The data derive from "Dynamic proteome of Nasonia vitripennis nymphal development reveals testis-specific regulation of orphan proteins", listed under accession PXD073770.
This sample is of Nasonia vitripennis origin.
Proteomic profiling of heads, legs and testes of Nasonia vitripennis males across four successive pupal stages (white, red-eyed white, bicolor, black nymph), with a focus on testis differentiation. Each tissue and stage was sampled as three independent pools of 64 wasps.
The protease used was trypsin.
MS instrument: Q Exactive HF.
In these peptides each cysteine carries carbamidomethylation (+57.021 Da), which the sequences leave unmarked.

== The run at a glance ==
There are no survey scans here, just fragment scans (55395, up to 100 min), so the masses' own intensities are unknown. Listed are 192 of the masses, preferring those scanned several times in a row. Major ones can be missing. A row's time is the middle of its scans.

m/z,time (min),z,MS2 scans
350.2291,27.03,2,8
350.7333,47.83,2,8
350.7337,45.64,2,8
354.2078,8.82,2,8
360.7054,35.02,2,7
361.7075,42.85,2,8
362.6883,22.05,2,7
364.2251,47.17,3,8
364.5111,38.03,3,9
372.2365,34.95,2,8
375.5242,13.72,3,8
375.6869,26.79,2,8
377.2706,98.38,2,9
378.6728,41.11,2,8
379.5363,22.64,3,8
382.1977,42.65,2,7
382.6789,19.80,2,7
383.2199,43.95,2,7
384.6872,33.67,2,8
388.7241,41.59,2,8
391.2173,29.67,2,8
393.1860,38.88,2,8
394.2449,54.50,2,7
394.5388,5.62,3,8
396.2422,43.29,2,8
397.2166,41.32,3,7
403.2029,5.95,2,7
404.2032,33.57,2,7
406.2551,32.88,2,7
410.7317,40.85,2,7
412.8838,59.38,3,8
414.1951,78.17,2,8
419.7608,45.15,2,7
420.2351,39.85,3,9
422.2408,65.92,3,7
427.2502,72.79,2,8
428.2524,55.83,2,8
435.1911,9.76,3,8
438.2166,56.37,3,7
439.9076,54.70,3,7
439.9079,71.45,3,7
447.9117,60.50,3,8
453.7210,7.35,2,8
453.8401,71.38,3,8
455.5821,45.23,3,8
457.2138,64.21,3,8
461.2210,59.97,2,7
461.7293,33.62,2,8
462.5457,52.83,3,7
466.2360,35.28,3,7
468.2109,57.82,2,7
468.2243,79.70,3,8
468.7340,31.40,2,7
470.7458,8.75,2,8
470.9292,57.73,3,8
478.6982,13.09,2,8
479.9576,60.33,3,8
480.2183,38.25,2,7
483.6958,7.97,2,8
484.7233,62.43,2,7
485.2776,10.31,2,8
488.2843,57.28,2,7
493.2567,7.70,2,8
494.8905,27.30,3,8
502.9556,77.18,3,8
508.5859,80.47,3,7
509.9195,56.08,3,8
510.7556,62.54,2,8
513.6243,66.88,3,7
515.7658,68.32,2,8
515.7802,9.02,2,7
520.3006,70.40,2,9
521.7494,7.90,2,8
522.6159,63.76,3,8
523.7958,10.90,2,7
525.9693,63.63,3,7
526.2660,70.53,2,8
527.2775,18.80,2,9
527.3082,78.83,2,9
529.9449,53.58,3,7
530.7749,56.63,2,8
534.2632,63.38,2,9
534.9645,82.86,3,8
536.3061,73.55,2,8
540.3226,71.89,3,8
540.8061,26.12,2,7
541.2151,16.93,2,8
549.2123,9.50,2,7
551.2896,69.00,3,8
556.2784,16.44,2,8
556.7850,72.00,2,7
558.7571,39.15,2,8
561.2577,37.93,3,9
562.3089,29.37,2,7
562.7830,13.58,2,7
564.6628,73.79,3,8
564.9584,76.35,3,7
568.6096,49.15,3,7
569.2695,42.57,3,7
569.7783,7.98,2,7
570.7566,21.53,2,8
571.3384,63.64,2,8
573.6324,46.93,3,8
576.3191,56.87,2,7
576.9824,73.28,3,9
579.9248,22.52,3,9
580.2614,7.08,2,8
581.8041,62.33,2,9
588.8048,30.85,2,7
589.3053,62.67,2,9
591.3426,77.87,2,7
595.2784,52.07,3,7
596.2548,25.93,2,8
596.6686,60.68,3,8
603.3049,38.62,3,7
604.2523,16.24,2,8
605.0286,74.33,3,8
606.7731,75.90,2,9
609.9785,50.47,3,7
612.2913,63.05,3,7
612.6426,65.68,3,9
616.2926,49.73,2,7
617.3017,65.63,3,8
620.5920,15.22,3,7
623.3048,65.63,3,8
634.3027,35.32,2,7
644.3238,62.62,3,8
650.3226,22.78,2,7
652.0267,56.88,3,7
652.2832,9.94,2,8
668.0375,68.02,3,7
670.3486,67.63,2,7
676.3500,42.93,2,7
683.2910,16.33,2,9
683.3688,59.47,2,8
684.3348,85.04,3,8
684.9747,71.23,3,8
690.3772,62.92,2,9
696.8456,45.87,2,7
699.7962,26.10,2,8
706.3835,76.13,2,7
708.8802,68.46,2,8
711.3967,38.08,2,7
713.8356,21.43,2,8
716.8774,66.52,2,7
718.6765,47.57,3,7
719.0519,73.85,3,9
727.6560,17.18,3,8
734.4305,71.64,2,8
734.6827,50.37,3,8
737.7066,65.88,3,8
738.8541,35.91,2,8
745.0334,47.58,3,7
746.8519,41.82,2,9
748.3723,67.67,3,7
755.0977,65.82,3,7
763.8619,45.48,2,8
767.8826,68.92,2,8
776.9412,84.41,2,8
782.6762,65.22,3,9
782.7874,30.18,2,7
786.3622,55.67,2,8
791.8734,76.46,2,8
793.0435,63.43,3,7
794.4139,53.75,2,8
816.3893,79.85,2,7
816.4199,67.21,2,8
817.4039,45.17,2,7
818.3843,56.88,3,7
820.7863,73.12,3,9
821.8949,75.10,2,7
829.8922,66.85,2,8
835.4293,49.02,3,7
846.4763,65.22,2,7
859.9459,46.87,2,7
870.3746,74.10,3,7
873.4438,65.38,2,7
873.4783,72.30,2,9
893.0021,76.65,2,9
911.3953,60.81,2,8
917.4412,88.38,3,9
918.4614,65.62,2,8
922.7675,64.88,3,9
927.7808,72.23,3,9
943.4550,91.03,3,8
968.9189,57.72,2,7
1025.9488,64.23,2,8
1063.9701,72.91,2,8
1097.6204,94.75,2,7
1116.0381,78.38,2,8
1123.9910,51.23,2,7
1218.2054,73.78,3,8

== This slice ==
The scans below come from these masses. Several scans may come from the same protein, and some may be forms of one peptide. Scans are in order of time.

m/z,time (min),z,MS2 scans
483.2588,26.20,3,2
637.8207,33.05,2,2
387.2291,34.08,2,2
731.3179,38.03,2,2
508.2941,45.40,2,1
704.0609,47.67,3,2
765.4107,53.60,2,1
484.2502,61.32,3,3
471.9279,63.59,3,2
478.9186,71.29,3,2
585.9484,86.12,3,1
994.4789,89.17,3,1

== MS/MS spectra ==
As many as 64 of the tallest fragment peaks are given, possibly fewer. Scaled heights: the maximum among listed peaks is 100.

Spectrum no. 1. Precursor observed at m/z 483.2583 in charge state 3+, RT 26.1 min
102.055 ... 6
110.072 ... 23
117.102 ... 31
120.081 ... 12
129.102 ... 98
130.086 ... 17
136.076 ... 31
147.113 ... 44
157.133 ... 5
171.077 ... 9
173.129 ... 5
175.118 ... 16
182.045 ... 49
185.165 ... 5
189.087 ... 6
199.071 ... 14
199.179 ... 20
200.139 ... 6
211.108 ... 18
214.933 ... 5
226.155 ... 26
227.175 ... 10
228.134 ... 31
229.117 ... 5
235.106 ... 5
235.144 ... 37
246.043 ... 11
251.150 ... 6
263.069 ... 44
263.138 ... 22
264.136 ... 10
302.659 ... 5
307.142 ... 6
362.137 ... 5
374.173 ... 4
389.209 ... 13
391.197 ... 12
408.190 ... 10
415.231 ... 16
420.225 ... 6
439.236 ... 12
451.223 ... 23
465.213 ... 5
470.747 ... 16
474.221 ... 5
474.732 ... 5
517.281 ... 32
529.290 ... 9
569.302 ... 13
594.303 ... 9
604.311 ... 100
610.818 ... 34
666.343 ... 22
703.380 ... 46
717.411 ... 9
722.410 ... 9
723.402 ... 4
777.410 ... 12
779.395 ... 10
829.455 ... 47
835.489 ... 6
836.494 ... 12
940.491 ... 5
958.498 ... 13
Best match: VQYVEPKPVTCK
Confidence in the match: 0.99
Source protein: RBR-type E3 ubiquitin transferase (A0A7M7HDS0)
Interpreted peaks:
E immonium: 102.055
y1-H2O: 129.102
y1-NH3: 130.086
Y immonium: 136.076
y1: 147.113
a2: 200.139
b2-NH3: 211.108
b2: 228.134
y5(2+): 302.659
y2: 307.142
b3-NH3: 374.173
b3: 391.197
y3: 408.190
y7(2+): 415.231
y8-H2O(2+): 470.747
y9(2+): 529.290
y5: 604.311
y10(2+): 610.818
y7: 829.455
y8-H2O: 940.491
y8: 958.498
Another precursor seems to contribute: DM[Oxidation]VSPCIK, charge 2, m/z 483.23; its peaks: b2 263.069, b3 362.137, y3 420.225, y4 517.281, y6 703.380

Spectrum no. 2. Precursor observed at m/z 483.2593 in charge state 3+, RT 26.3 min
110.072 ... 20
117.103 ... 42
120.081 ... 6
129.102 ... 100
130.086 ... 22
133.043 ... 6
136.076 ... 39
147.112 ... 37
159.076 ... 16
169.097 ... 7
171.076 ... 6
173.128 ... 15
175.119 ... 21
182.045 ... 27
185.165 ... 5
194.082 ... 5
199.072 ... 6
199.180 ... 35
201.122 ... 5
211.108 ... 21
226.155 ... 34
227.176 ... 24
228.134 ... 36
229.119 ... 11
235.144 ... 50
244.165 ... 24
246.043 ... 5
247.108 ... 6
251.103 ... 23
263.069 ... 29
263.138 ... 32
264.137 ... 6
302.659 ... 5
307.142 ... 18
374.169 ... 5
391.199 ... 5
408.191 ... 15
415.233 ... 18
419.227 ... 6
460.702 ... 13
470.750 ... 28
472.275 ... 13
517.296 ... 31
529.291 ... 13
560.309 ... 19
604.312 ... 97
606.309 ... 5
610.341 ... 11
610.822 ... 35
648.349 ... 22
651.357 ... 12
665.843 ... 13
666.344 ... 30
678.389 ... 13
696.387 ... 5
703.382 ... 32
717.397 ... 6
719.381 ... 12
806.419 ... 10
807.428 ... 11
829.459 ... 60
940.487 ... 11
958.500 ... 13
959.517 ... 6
The same precursor as scan 1 and at about the same time. The peaks in common include scan 1's y3, y5, y5(2+), y7, y7(2+), y8, y9(2+) and y10(2+).
Best match: VQYVEPKPVTCK
Confidence in the match: 0.99
Source protein: RBR-type E3 ubiquitin transferase (A0A7M7HDS0)
Interpreted peaks:
y1-H2O: 129.102
y1-NH3: 130.086
C(cam) immonium: 133.043
Y immonium: 136.076
y1: 147.112
b2-NH3: 211.108
b2: 228.134
y5(2+): 302.659
y2: 307.142
b3-NH3: 374.169
b3: 391.199
y3: 408.191
y7(2+): 415.233
y8-H2O(2+): 470.750
y9(2+): 529.291
y5: 604.312
y10(2+): 610.822
y11-H2O(2+): 665.843
y7: 829.459
y8-H2O: 940.487
y8: 958.500

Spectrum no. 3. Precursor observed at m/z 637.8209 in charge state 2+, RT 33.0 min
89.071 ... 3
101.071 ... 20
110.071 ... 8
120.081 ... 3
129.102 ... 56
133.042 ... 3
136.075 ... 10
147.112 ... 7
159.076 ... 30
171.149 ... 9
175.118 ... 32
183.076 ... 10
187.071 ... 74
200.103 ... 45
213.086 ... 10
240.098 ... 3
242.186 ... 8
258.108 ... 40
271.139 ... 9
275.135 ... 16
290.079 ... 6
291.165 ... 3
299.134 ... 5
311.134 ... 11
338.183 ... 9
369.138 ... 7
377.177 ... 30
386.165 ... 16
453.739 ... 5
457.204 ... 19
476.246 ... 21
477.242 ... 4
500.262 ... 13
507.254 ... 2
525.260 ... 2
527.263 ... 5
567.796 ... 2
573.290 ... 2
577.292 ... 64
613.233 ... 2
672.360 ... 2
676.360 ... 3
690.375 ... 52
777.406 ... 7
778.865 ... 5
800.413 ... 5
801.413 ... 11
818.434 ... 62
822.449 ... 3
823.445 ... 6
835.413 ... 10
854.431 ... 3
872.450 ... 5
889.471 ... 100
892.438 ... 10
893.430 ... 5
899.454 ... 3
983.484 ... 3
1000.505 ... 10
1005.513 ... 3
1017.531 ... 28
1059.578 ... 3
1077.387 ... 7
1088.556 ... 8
Best match: DAAQAQLTVSDR
Confidence in the match: 0.99
Source protein: Mitochondrial import receptor subunit TOM70 (100121167, A0A7M7G5D9)
Interpreted peaks:
Q immonium: 101.071
a2: 159.076
y1: 175.118
b2: 187.071
AQ internal: 200.103
b3-H2O: 240.098
b3: 258.108
AAQ internal: 271.139
b4-NH3: 369.138
y3: 377.177
b4: 386.165
b5: 457.204
y4: 476.246
y9-H2O(2+): 500.262
y5: 577.292
y6-H2O: 672.360
y6: 690.375
y7-NH3: 801.413
y7: 818.434
y8-NH3: 872.450
y8: 889.471
y9-NH3: 1000.505
y9: 1017.531
y10: 1088.556
Another precursor seems to contribute: LKIDQGHNIDTSGIQGSK, charge 3, m/z 637.67; its peaks: y1 147.112, b2 242.186, y3 291.165, y7 676.360, y8 777.406, y9 892.438, y10 1005.513

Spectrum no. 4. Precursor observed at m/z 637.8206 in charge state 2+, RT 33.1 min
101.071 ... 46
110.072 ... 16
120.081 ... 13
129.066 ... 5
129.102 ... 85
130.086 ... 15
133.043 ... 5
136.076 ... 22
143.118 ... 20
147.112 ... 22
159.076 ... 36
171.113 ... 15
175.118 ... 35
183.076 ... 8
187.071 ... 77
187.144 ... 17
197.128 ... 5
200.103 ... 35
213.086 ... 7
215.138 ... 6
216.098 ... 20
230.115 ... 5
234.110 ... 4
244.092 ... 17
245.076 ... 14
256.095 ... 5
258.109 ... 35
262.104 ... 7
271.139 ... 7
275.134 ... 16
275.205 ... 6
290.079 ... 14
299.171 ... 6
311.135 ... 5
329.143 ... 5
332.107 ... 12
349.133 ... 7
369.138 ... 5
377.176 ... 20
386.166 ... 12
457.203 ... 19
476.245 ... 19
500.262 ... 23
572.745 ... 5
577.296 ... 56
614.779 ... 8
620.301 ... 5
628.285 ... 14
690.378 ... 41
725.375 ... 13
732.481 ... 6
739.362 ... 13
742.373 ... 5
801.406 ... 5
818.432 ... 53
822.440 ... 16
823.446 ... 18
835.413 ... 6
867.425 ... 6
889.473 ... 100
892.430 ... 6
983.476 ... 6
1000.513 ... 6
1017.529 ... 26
Same precursor as scan 3 and at about the same time. Recurring here: scan 3's y1, y3, y4, y5, y6, y7, y8 and y9.
Best match: DAAQAQLTVSDR
Confidence in the match: 0.99
Source protein: Mitochondrial import receptor subunit TOM70 (100121167, A0A7M7G5D9)
Interpreted peaks:
Q immonium: 101.071
a2: 159.076
y1: 175.118
b2: 187.071
LT-CO internal: 187.144
LT-H2O internal: 197.128
AQ internal: 200.103
LT internal: 215.138
a3: 230.115
b3: 258.109
AAQ internal: 271.139
b4-NH3: 369.138
y3: 377.176
b4: 386.166
b5: 457.203
y4: 476.245
y9-H2O(2+): 500.262
y5: 577.296
y6: 690.378
y7-NH3: 801.406
y7: 818.432
y8: 889.473
y9-NH3: 1000.513
y9: 1017.529

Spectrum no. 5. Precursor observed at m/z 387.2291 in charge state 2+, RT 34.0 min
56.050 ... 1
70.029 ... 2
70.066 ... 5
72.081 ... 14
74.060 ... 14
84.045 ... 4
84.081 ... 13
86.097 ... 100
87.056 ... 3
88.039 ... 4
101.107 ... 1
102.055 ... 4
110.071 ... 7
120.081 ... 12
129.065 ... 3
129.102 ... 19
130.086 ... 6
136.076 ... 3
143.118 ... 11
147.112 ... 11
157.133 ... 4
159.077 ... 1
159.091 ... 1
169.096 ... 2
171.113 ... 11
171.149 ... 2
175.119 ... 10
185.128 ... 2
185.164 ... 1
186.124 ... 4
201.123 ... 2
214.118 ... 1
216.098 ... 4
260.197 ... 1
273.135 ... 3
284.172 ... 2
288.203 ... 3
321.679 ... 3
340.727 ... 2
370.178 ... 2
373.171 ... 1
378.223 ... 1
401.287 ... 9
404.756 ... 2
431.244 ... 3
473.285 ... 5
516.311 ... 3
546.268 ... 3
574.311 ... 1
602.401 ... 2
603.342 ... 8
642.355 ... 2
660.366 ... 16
Best match: LGSDIIR
Confidence in the match: 0.99
Source protein: Mitochondrial import receptor subunit TOM70 (100121167, A0A7M7G5D9)
Interpreted peaks:
L/I immonium: 86.097
D immonium: 88.039
a2: 143.118
b2: 171.113
y1: 175.119
y2: 288.203
y6-H2O(2+): 321.679
b4: 373.171
prec-H2O(2+): 378.223
y3: 401.287
y4: 516.311
y5: 603.342
y6-H2O: 642.355
y6: 660.366

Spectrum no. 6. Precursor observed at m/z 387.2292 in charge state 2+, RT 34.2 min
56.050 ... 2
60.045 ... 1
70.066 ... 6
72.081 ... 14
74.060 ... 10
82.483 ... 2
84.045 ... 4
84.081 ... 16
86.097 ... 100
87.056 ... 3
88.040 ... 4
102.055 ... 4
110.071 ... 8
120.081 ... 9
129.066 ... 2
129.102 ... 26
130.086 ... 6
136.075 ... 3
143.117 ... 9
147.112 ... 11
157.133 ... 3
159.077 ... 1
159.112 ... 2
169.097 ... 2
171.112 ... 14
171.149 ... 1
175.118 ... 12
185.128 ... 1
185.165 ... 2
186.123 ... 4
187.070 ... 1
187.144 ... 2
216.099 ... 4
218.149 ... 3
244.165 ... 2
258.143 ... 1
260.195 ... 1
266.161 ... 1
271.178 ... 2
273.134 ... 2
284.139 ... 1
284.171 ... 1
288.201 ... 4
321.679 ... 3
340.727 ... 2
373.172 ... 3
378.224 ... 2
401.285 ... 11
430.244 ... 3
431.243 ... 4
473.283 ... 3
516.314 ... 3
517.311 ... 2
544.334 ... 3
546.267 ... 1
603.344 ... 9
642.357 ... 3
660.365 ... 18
Same precursor as scan 5 and at about the same time. The peaks in common include scan 5's b2, b4, y1, y2, y3, y4, y5 and y6.
Best match: LGSDIIR
Confidence in the match: 0.99
Source protein: Mitochondrial import receptor subunit TOM70 (100121167, A0A7M7G5D9)
Interpreted peaks:
S immonium: 60.045
L/I immonium: 86.097
D immonium: 88.040
a2: 143.117
b2: 171.112
y1: 175.118
b3: 258.143
y2-NH3: 271.178
y2: 288.201
y6-H2O(2+): 321.679
b4: 373.172
prec-H2O(2+): 378.224
y3: 401.285
y4: 516.314
y5: 603.344
y6-H2O: 642.357
y6: 660.365

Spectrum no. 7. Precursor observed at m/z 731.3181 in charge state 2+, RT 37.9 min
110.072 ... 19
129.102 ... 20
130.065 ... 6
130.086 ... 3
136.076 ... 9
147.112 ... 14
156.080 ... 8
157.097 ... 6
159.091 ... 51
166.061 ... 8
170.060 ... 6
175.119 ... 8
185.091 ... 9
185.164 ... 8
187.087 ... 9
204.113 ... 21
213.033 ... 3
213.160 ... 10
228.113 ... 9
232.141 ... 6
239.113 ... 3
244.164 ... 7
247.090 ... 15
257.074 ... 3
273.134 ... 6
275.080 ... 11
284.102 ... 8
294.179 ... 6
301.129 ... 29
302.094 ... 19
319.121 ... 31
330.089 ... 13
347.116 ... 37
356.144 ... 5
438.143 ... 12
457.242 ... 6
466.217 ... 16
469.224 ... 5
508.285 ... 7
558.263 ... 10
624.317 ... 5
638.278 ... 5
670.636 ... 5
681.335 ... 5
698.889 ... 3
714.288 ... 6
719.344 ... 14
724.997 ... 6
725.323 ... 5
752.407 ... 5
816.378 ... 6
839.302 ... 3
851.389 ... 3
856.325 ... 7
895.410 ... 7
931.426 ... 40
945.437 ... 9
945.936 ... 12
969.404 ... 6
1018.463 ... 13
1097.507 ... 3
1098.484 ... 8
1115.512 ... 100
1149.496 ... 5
Best match: WCPSPDCNNAIK
Confidence in the match: 0.99
Source protein: RBR-type E3 ubiquitin transferase (A0A7M7HDS0)
Interpreted peaks:
y1-H2O: 129.102
y1-NH3: 130.086
y1: 147.112
PS-CO internal: 157.097
W immonium: 159.091
PS internal: 185.091
CN internal: 275.080
a2: 319.121
b2: 347.116
y8(2+): 466.217
y10(2+): 558.263
y11(2+): 638.278
y6: 719.344
y8: 931.426
y9: 1018.463
y10-H2O: 1097.507
y10-NH3: 1098.484
y10: 1115.512

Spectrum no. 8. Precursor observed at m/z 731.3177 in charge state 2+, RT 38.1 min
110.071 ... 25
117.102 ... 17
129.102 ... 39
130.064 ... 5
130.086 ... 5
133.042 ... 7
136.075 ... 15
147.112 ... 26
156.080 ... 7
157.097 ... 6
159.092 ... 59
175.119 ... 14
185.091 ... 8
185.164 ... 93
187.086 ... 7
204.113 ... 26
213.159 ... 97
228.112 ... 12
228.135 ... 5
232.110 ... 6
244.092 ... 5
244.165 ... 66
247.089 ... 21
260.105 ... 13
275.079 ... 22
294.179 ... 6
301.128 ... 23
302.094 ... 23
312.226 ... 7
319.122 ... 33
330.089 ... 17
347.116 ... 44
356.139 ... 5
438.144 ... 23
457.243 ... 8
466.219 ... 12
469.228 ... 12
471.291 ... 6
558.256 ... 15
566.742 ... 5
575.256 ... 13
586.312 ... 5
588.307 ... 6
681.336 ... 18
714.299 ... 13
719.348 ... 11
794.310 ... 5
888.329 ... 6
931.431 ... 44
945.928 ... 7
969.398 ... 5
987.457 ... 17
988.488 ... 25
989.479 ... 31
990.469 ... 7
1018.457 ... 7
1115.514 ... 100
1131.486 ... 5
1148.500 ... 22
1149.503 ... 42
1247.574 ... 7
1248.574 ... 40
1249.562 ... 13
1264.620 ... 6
The same precursor as scan 7 and at about the same time. The peaks in common include scan 7's b2, y1, y6, y8, y8(2+), y9, y10 and y10(2+).
Best match: WCPSPDCNNAIK
Confidence in the match: 0.90
Source protein: RBR-type E3 ubiquitin transferase (A0A7M7HDS0)
Interpreted peaks:
y1-H2O: 129.102
y1-NH3: 130.086
C(cam) immonium: 133.042
y1: 147.112
W immonium: 159.092
a2: 319.122
b2: 347.116
y8(2+): 466.219
y10(2+): 558.256
y6: 719.348
y8: 931.431
y9: 1018.457
y10: 1115.514

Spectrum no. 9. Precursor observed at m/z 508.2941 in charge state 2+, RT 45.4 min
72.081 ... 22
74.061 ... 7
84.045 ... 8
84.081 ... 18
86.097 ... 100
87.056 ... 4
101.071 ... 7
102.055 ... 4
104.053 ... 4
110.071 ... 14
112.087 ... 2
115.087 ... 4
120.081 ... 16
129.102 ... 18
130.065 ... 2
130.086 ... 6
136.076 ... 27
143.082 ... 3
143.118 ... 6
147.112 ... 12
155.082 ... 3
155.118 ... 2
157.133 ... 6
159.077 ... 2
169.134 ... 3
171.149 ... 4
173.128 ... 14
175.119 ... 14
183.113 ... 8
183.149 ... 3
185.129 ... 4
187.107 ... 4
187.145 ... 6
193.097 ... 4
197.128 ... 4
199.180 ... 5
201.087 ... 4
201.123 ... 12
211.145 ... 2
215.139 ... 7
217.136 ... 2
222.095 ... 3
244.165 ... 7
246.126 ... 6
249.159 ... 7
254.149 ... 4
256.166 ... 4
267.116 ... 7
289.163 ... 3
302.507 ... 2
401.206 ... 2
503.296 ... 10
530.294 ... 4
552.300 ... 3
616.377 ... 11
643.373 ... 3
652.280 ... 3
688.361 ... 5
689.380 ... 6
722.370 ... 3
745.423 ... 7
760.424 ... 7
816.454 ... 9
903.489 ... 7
Best match: AAIADSINIK
Confidence in the match: 0.90
Source protein: Cullin-5 (A0A7M7Q9J5)
Interpreted peaks:
K-NH3 immonium: 84.081
L/I immonium: 86.097
N immonium: 87.056
a2: 115.087
y1-H2O: 129.102
y1-NH3: 130.086
b2: 143.082
y1: 147.112
b3: 256.166
y6: 689.380
y7: 760.424
Another precursor seems to contribute: LSAELSQLR, charge 2, m/z 508.79; its peaks: y1 175.119, b2 201.123, b4 401.206, y4 503.296, y5 616.377, y6 745.423, y7 816.454, y8 903.489

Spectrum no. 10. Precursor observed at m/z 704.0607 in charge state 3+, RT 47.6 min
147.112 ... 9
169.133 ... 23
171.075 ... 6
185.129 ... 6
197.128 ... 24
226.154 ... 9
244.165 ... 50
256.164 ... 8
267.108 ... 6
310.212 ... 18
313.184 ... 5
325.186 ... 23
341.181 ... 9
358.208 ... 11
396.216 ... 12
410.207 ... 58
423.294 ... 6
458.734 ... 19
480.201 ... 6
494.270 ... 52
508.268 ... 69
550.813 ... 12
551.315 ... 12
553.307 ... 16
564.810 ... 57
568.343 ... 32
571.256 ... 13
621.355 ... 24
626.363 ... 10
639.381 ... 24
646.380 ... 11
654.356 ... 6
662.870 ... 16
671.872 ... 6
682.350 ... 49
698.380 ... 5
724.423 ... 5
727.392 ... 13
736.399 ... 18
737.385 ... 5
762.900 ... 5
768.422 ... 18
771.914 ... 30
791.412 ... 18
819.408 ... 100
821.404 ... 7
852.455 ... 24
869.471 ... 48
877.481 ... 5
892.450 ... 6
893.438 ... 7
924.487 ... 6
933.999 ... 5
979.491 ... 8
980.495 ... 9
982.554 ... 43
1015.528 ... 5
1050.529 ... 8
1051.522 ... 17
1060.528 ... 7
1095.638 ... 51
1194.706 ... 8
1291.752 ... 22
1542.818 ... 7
Best match: QRGELAITLLVHYKDEPK
Confidence in the match: 0.90
Source protein: SWIM-type domain-containing protein (A0A7M7QQQ2)
Interpreted peaks:
y1: 147.112
y2-H2O: 226.154
y2: 244.165
y7(2+): 458.734
y8(2+): 508.268
y9(2+): 564.810
y10(2+): 621.355
y11-H2O(2+): 662.870
y11(2+): 671.872
prec-NH3(3+): 698.380
b7: 768.422
b8-NH3: 852.455
b8: 869.471
b16(2+): 933.999
b9: 982.554
y8: 1015.528
b10: 1095.638
b11: 1194.706

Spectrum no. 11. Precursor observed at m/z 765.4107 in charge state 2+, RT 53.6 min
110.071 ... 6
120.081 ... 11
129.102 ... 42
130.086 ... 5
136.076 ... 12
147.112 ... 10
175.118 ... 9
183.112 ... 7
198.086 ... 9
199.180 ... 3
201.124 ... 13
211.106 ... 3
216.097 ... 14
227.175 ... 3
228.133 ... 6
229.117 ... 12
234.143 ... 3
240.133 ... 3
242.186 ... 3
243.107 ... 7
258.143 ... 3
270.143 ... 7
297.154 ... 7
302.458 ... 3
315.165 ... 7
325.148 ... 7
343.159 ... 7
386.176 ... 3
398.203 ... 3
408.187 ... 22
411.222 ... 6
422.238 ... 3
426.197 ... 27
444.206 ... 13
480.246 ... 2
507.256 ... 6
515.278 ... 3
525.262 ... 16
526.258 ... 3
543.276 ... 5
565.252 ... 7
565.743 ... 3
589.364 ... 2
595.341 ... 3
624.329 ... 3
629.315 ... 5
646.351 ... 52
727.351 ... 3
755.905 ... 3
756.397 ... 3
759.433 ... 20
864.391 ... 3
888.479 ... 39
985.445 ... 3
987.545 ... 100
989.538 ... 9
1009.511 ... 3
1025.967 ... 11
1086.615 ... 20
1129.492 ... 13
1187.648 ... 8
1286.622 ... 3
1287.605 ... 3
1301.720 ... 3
Best match: EVNTVVEIPATTTR
Confidence in the match: 0.99
Source protein: RBR-type E3 ubiquitin transferase (A0A7M7HDS0)
Interpreted peaks:
y1: 175.118
NT-H2O internal: 198.086
a2: 201.124
b2-H2O: 211.106
NT internal: 216.097
b2: 229.117
PAT internal: 270.143
a3: 315.165
b3-H2O: 325.148
b3: 343.159
EIPA internal: 411.222
b4-H2O: 426.197
b4: 444.206
a5: 515.278
b5-H2O: 525.262
b5: 543.276
b6-H2O: 624.329
y6-NH3: 629.315
y6: 646.351
prec-H2O(2+): 756.397
y7: 759.433
y8: 888.479
y9: 987.545
y10: 1086.615
y11: 1187.648

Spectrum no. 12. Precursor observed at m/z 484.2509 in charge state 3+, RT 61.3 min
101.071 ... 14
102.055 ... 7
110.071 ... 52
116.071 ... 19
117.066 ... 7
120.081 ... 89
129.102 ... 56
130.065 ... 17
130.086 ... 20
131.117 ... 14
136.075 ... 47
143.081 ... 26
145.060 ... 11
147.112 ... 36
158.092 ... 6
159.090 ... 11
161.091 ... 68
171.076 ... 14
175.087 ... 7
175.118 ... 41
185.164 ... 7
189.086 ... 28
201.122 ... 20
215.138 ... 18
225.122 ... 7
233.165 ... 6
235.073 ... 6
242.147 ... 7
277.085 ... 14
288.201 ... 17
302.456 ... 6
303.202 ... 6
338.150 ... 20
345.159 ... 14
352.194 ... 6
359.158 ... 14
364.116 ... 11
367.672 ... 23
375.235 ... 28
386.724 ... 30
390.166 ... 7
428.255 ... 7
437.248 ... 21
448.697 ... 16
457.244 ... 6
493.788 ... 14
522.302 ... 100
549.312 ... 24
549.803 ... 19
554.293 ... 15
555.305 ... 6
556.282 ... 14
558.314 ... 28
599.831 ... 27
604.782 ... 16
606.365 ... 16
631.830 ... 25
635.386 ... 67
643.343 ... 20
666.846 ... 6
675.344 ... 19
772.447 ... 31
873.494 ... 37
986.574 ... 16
Best match: TSM[Oxidation]ELTHIFSLR
Confidence in the match: 0.99
Source protein: Mitochondrial import receptor subunit TOM70 (100121167, A0A7M7G5D9)
Interpreted peaks:
E immonium: 102.055
H immonium: 110.071
F immonium: 120.081
y1-NH3: 158.092
a2: 161.091
b2-H2O: 171.076
y1: 175.118
b2: 189.086
SL internal: 201.122
LT internal: 215.138
SM[Oxidation] internal: 235.073
M[Oxidation]E internal: 277.085
y2: 288.201
LTH internal: 352.194
SM[Oxidation]E internal: 364.116
y3: 375.235
y6(2+): 386.724
M[Oxidation]EL internal: 390.166
y7(2+): 437.248
y8(2+): 493.788
y4: 522.302
y9-H2O(2+): 549.312
y9-NH3(2+): 549.803
y9(2+): 558.314
y10-CH4SO(2+): 599.831
y10(2+): 631.830
y5: 635.386
y11-CH4SO(2+): 643.343
y11(2+): 675.344
y6: 772.447
y7: 873.494
y8: 986.574

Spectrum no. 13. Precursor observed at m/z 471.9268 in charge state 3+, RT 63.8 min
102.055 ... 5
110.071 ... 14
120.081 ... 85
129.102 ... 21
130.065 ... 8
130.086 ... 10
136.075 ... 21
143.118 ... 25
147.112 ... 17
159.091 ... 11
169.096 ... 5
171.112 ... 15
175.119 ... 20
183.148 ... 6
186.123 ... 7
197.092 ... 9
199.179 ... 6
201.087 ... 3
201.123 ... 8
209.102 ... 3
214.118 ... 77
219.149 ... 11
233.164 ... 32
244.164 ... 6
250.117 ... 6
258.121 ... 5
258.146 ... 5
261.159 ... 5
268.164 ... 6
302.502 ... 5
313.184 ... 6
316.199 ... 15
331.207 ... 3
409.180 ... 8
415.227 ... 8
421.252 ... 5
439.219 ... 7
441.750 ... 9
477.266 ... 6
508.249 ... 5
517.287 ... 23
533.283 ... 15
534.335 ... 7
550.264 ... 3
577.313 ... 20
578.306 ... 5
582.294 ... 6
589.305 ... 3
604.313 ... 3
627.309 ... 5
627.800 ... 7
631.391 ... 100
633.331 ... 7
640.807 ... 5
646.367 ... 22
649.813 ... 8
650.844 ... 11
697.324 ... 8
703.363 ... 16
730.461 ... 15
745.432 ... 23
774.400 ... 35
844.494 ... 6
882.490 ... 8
Best match: LFAEAHVINPFR
Confidence in the match: 0.99
Source protein: RBR-type E3 ubiquitin transferase (A0A7M7HDS0)
Interpreted peaks:
E immonium: 102.055
H immonium: 110.071
F immonium: 120.081
y1: 175.119
a2: 233.164
b2: 261.159
AEAH internal: 409.180
y7(2+): 441.750
y8(2+): 477.266
y4: 533.283
y10(2+): 577.313
y5: 646.367
y11(2+): 650.844
y6: 745.432
y7: 882.490
Another precursor seems to contribute: VNVPIVFR, charge 2, m/z 472.29; its peaks: b2 214.118, b3 313.184, y3 421.252, y5 631.391, y6 730.461

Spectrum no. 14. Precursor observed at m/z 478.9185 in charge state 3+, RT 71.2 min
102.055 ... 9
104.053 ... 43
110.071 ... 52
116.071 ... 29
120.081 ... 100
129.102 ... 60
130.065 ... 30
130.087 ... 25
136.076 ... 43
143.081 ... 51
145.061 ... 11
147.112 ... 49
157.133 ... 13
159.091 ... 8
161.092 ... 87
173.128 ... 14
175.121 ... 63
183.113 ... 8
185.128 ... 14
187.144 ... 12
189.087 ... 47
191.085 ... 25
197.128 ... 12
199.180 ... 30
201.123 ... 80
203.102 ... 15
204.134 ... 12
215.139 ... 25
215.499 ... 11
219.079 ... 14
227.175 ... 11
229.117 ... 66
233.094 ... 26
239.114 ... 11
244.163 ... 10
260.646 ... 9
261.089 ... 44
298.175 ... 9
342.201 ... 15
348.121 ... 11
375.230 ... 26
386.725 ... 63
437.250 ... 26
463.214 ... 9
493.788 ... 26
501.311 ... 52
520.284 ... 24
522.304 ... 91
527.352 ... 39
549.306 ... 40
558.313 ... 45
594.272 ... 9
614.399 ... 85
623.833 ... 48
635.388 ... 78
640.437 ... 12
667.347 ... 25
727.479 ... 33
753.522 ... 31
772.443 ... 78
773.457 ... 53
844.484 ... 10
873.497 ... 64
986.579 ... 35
Relative to scan 12, the neutral mass is about 16.00 Da lighter. The peaks in common include scan 12's y5, y6, y6(2+), y7, y7(2+), y8, y8(2+) and y9(2+). Moved by the same mass, divided by the ion's charge: that scan's y10(2+) to 623.833, y11(2+) to 667.347.
Best match: TSMELTHIFSLR
Confidence in the match: 0.99
Source protein: Mitochondrial import receptor subunit TOM70 (100121167, A0A7M7G5D9)
Interpreted peaks:
E immonium: 102.055
M immonium: 104.053
H immonium: 110.071
F immonium: 120.081
a2: 161.092
SL-CO internal: 173.128
y1: 175.121
SL-H2O internal: 183.113
LT-CO internal: 187.144
b2: 189.087
SM-CO internal: 191.085
LT-H2O internal: 197.128
SL internal: 201.123
LT internal: 215.139
SM internal: 219.079
ME-CO internal: 233.094
TH internal: 239.114
ME internal: 261.089
SME internal: 348.121
y3: 375.230
y6(2+): 386.725
y7(2+): 437.250
y8(2+): 493.788
y4: 522.304
y9-H2O(2+): 549.306
y9(2+): 558.313
y10(2+): 623.833
y5: 635.388
y11(2+): 667.347
y6: 772.443
y7: 873.497
y8: 986.579

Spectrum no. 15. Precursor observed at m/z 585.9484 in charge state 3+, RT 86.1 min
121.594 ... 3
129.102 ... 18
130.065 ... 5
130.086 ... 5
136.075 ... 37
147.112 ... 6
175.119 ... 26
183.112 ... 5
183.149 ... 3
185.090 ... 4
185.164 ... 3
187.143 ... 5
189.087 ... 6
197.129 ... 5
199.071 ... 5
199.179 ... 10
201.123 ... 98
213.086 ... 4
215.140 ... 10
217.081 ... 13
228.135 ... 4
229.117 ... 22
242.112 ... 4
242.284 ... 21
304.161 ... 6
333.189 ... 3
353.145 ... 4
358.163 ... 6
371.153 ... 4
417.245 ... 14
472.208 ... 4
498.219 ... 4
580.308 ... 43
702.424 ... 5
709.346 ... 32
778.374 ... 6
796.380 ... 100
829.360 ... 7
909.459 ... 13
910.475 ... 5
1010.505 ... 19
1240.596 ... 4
Best match: DLESATETLSEYLER
Confidence in the match: 0.99
Source protein: RBR-type E3 ubiquitin transferase (A0A7M7HDS0)
Interpreted peaks:
Y immonium: 136.075
y1: 175.119
TL-CO internal: 187.143
ES-CO internal: 189.087
TL-H2O internal: 197.129
ES-H2O internal: 199.071
a2: 201.123
TL internal: 215.140
ES internal: 217.081
b2: 229.117
y2: 304.161
b3: 358.163
y3: 417.245
b5-H2O: 498.219
y4: 580.308
y5: 709.346
y6-H2O: 778.374
y6: 796.380
b8-H2O: 829.360
y7: 909.459
y8: 1010.505
y10: 1240.596

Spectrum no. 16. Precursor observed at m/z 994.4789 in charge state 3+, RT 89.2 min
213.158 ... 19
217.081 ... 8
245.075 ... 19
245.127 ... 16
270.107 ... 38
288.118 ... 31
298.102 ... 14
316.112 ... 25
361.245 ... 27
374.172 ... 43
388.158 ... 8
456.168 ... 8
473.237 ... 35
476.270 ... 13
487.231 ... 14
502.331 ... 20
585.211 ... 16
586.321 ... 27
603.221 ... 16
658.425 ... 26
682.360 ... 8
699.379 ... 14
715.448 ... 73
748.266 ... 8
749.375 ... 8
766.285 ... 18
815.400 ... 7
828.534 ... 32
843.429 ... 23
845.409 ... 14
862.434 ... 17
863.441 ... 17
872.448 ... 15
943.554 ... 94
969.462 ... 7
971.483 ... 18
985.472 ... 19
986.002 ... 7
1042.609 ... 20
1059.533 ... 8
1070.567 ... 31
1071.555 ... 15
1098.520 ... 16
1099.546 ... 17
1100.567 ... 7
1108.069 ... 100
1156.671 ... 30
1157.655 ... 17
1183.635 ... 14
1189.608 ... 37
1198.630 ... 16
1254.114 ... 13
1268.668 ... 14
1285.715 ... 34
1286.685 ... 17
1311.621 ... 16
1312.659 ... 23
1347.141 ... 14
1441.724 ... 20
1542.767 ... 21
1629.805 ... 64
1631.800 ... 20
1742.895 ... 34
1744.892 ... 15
Best match: ASEADEYPFEVLSTEEIVQHMVDTIK at M+1
Confidence in the match: 0.99
Source protein: RBR-type E3 ubiquitin transferase (A0A7M7HDS0)
Interpreted peaks:
VL internal: 213.158
SE internal: 217.081
DE internal: 245.075
PF internal: 245.127
b3-H2O: 270.107
b3: 288.118
EAD-H2O internal: 298.102
EAD internal: 316.112
y3: 361.245
PFE internal: 374.172
b5-H2O: 456.168
PFEV internal: 473.237
y4: 476.270
b6-H2O: 585.211
PFEVL internal: 586.321
b6: 603.221
b7-H2O: 748.266
b7: 766.285
y14(2+): 815.400
y7: 843.429
y15-NH3(2+): 863.441
y8: 971.483
y17(2+): 986.002
y18(2+): 1059.533
y9: 1070.567
y19-NH3(2+): 1099.546
y19(2+): 1108.069
y10: 1183.635
y20(2+): 1189.608
y21(2+): 1254.114
y22(2+): 1311.621
y11: 1312.659
y23(2+): 1347.141
y12: 1441.724
y13: 1542.767
y14: 1629.805
y15: 1742.895

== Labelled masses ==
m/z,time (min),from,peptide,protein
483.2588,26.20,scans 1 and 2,VQYVEPKPVTCK,RBR-type E3 ubiquitin transferase (A0A7M7HDS0)
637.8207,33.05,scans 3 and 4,DAAQAQLTVSDR,Mitochondrial import receptor subunit TOM70 (A0A7M7G5D9)
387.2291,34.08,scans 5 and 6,LGSDIIR,Mitochondrial import receptor subunit TOM70 (A0A7M7G5D9)
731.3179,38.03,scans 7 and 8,WCPSPDCNNAIK,RBR-type E3 ubiquitin transferase (A0A7M7HDS0)
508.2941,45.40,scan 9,AAIADSINIK,Cullin-5 (A0A7M7Q9J5)
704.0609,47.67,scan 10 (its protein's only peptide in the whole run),QRGELAITLLVHYKDEPK,SWIM-type domain-containing protein (A0A7M7QQQ2) (rests on one peptide)
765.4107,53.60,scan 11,EVNTVVEIPATTTR,RBR-type E3 ubiquitin transferase (A0A7M7HDS0)
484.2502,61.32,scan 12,TSM[Oxidation]ELTHIFSLR,Mitochondrial import receptor subunit TOM70 (A0A7M7G5D9)
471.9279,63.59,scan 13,LFAEAHVINPFR,RBR-type E3 ubiquitin transferase (A0A7M7HDS0)
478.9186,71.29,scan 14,TSMELTHIFSLR,Mitochondrial import receptor subunit TOM70 (A0A7M7G5D9)
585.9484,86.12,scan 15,DLESATETLSEYLER,RBR-type E3 ubiquitin transferase (A0A7M7HDS0)
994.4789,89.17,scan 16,ASEADEYPFEVLSTEEIVQHMVDTIK at M+1,RBR-type E3 ubiquitin transferase (A0A7M7HDS0)

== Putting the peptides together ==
- Scans 1, 2, 7, 8, 11, 13, 15 and 16: 6 peptides of RBR-type E3 ubiquitin transferase (A0A7M7HDS0). These scans cover residues 38-77, 102-113, 229-252 and 451-465 of its 510 residues.
- Scans 3, 4, 5, 6, 12 and 14: 3 peptides of Mitochondrial import receptor subunit TOM70 (100121167, A0A7M7G5D9). These scans cover residues 539-569 of its 575 residues.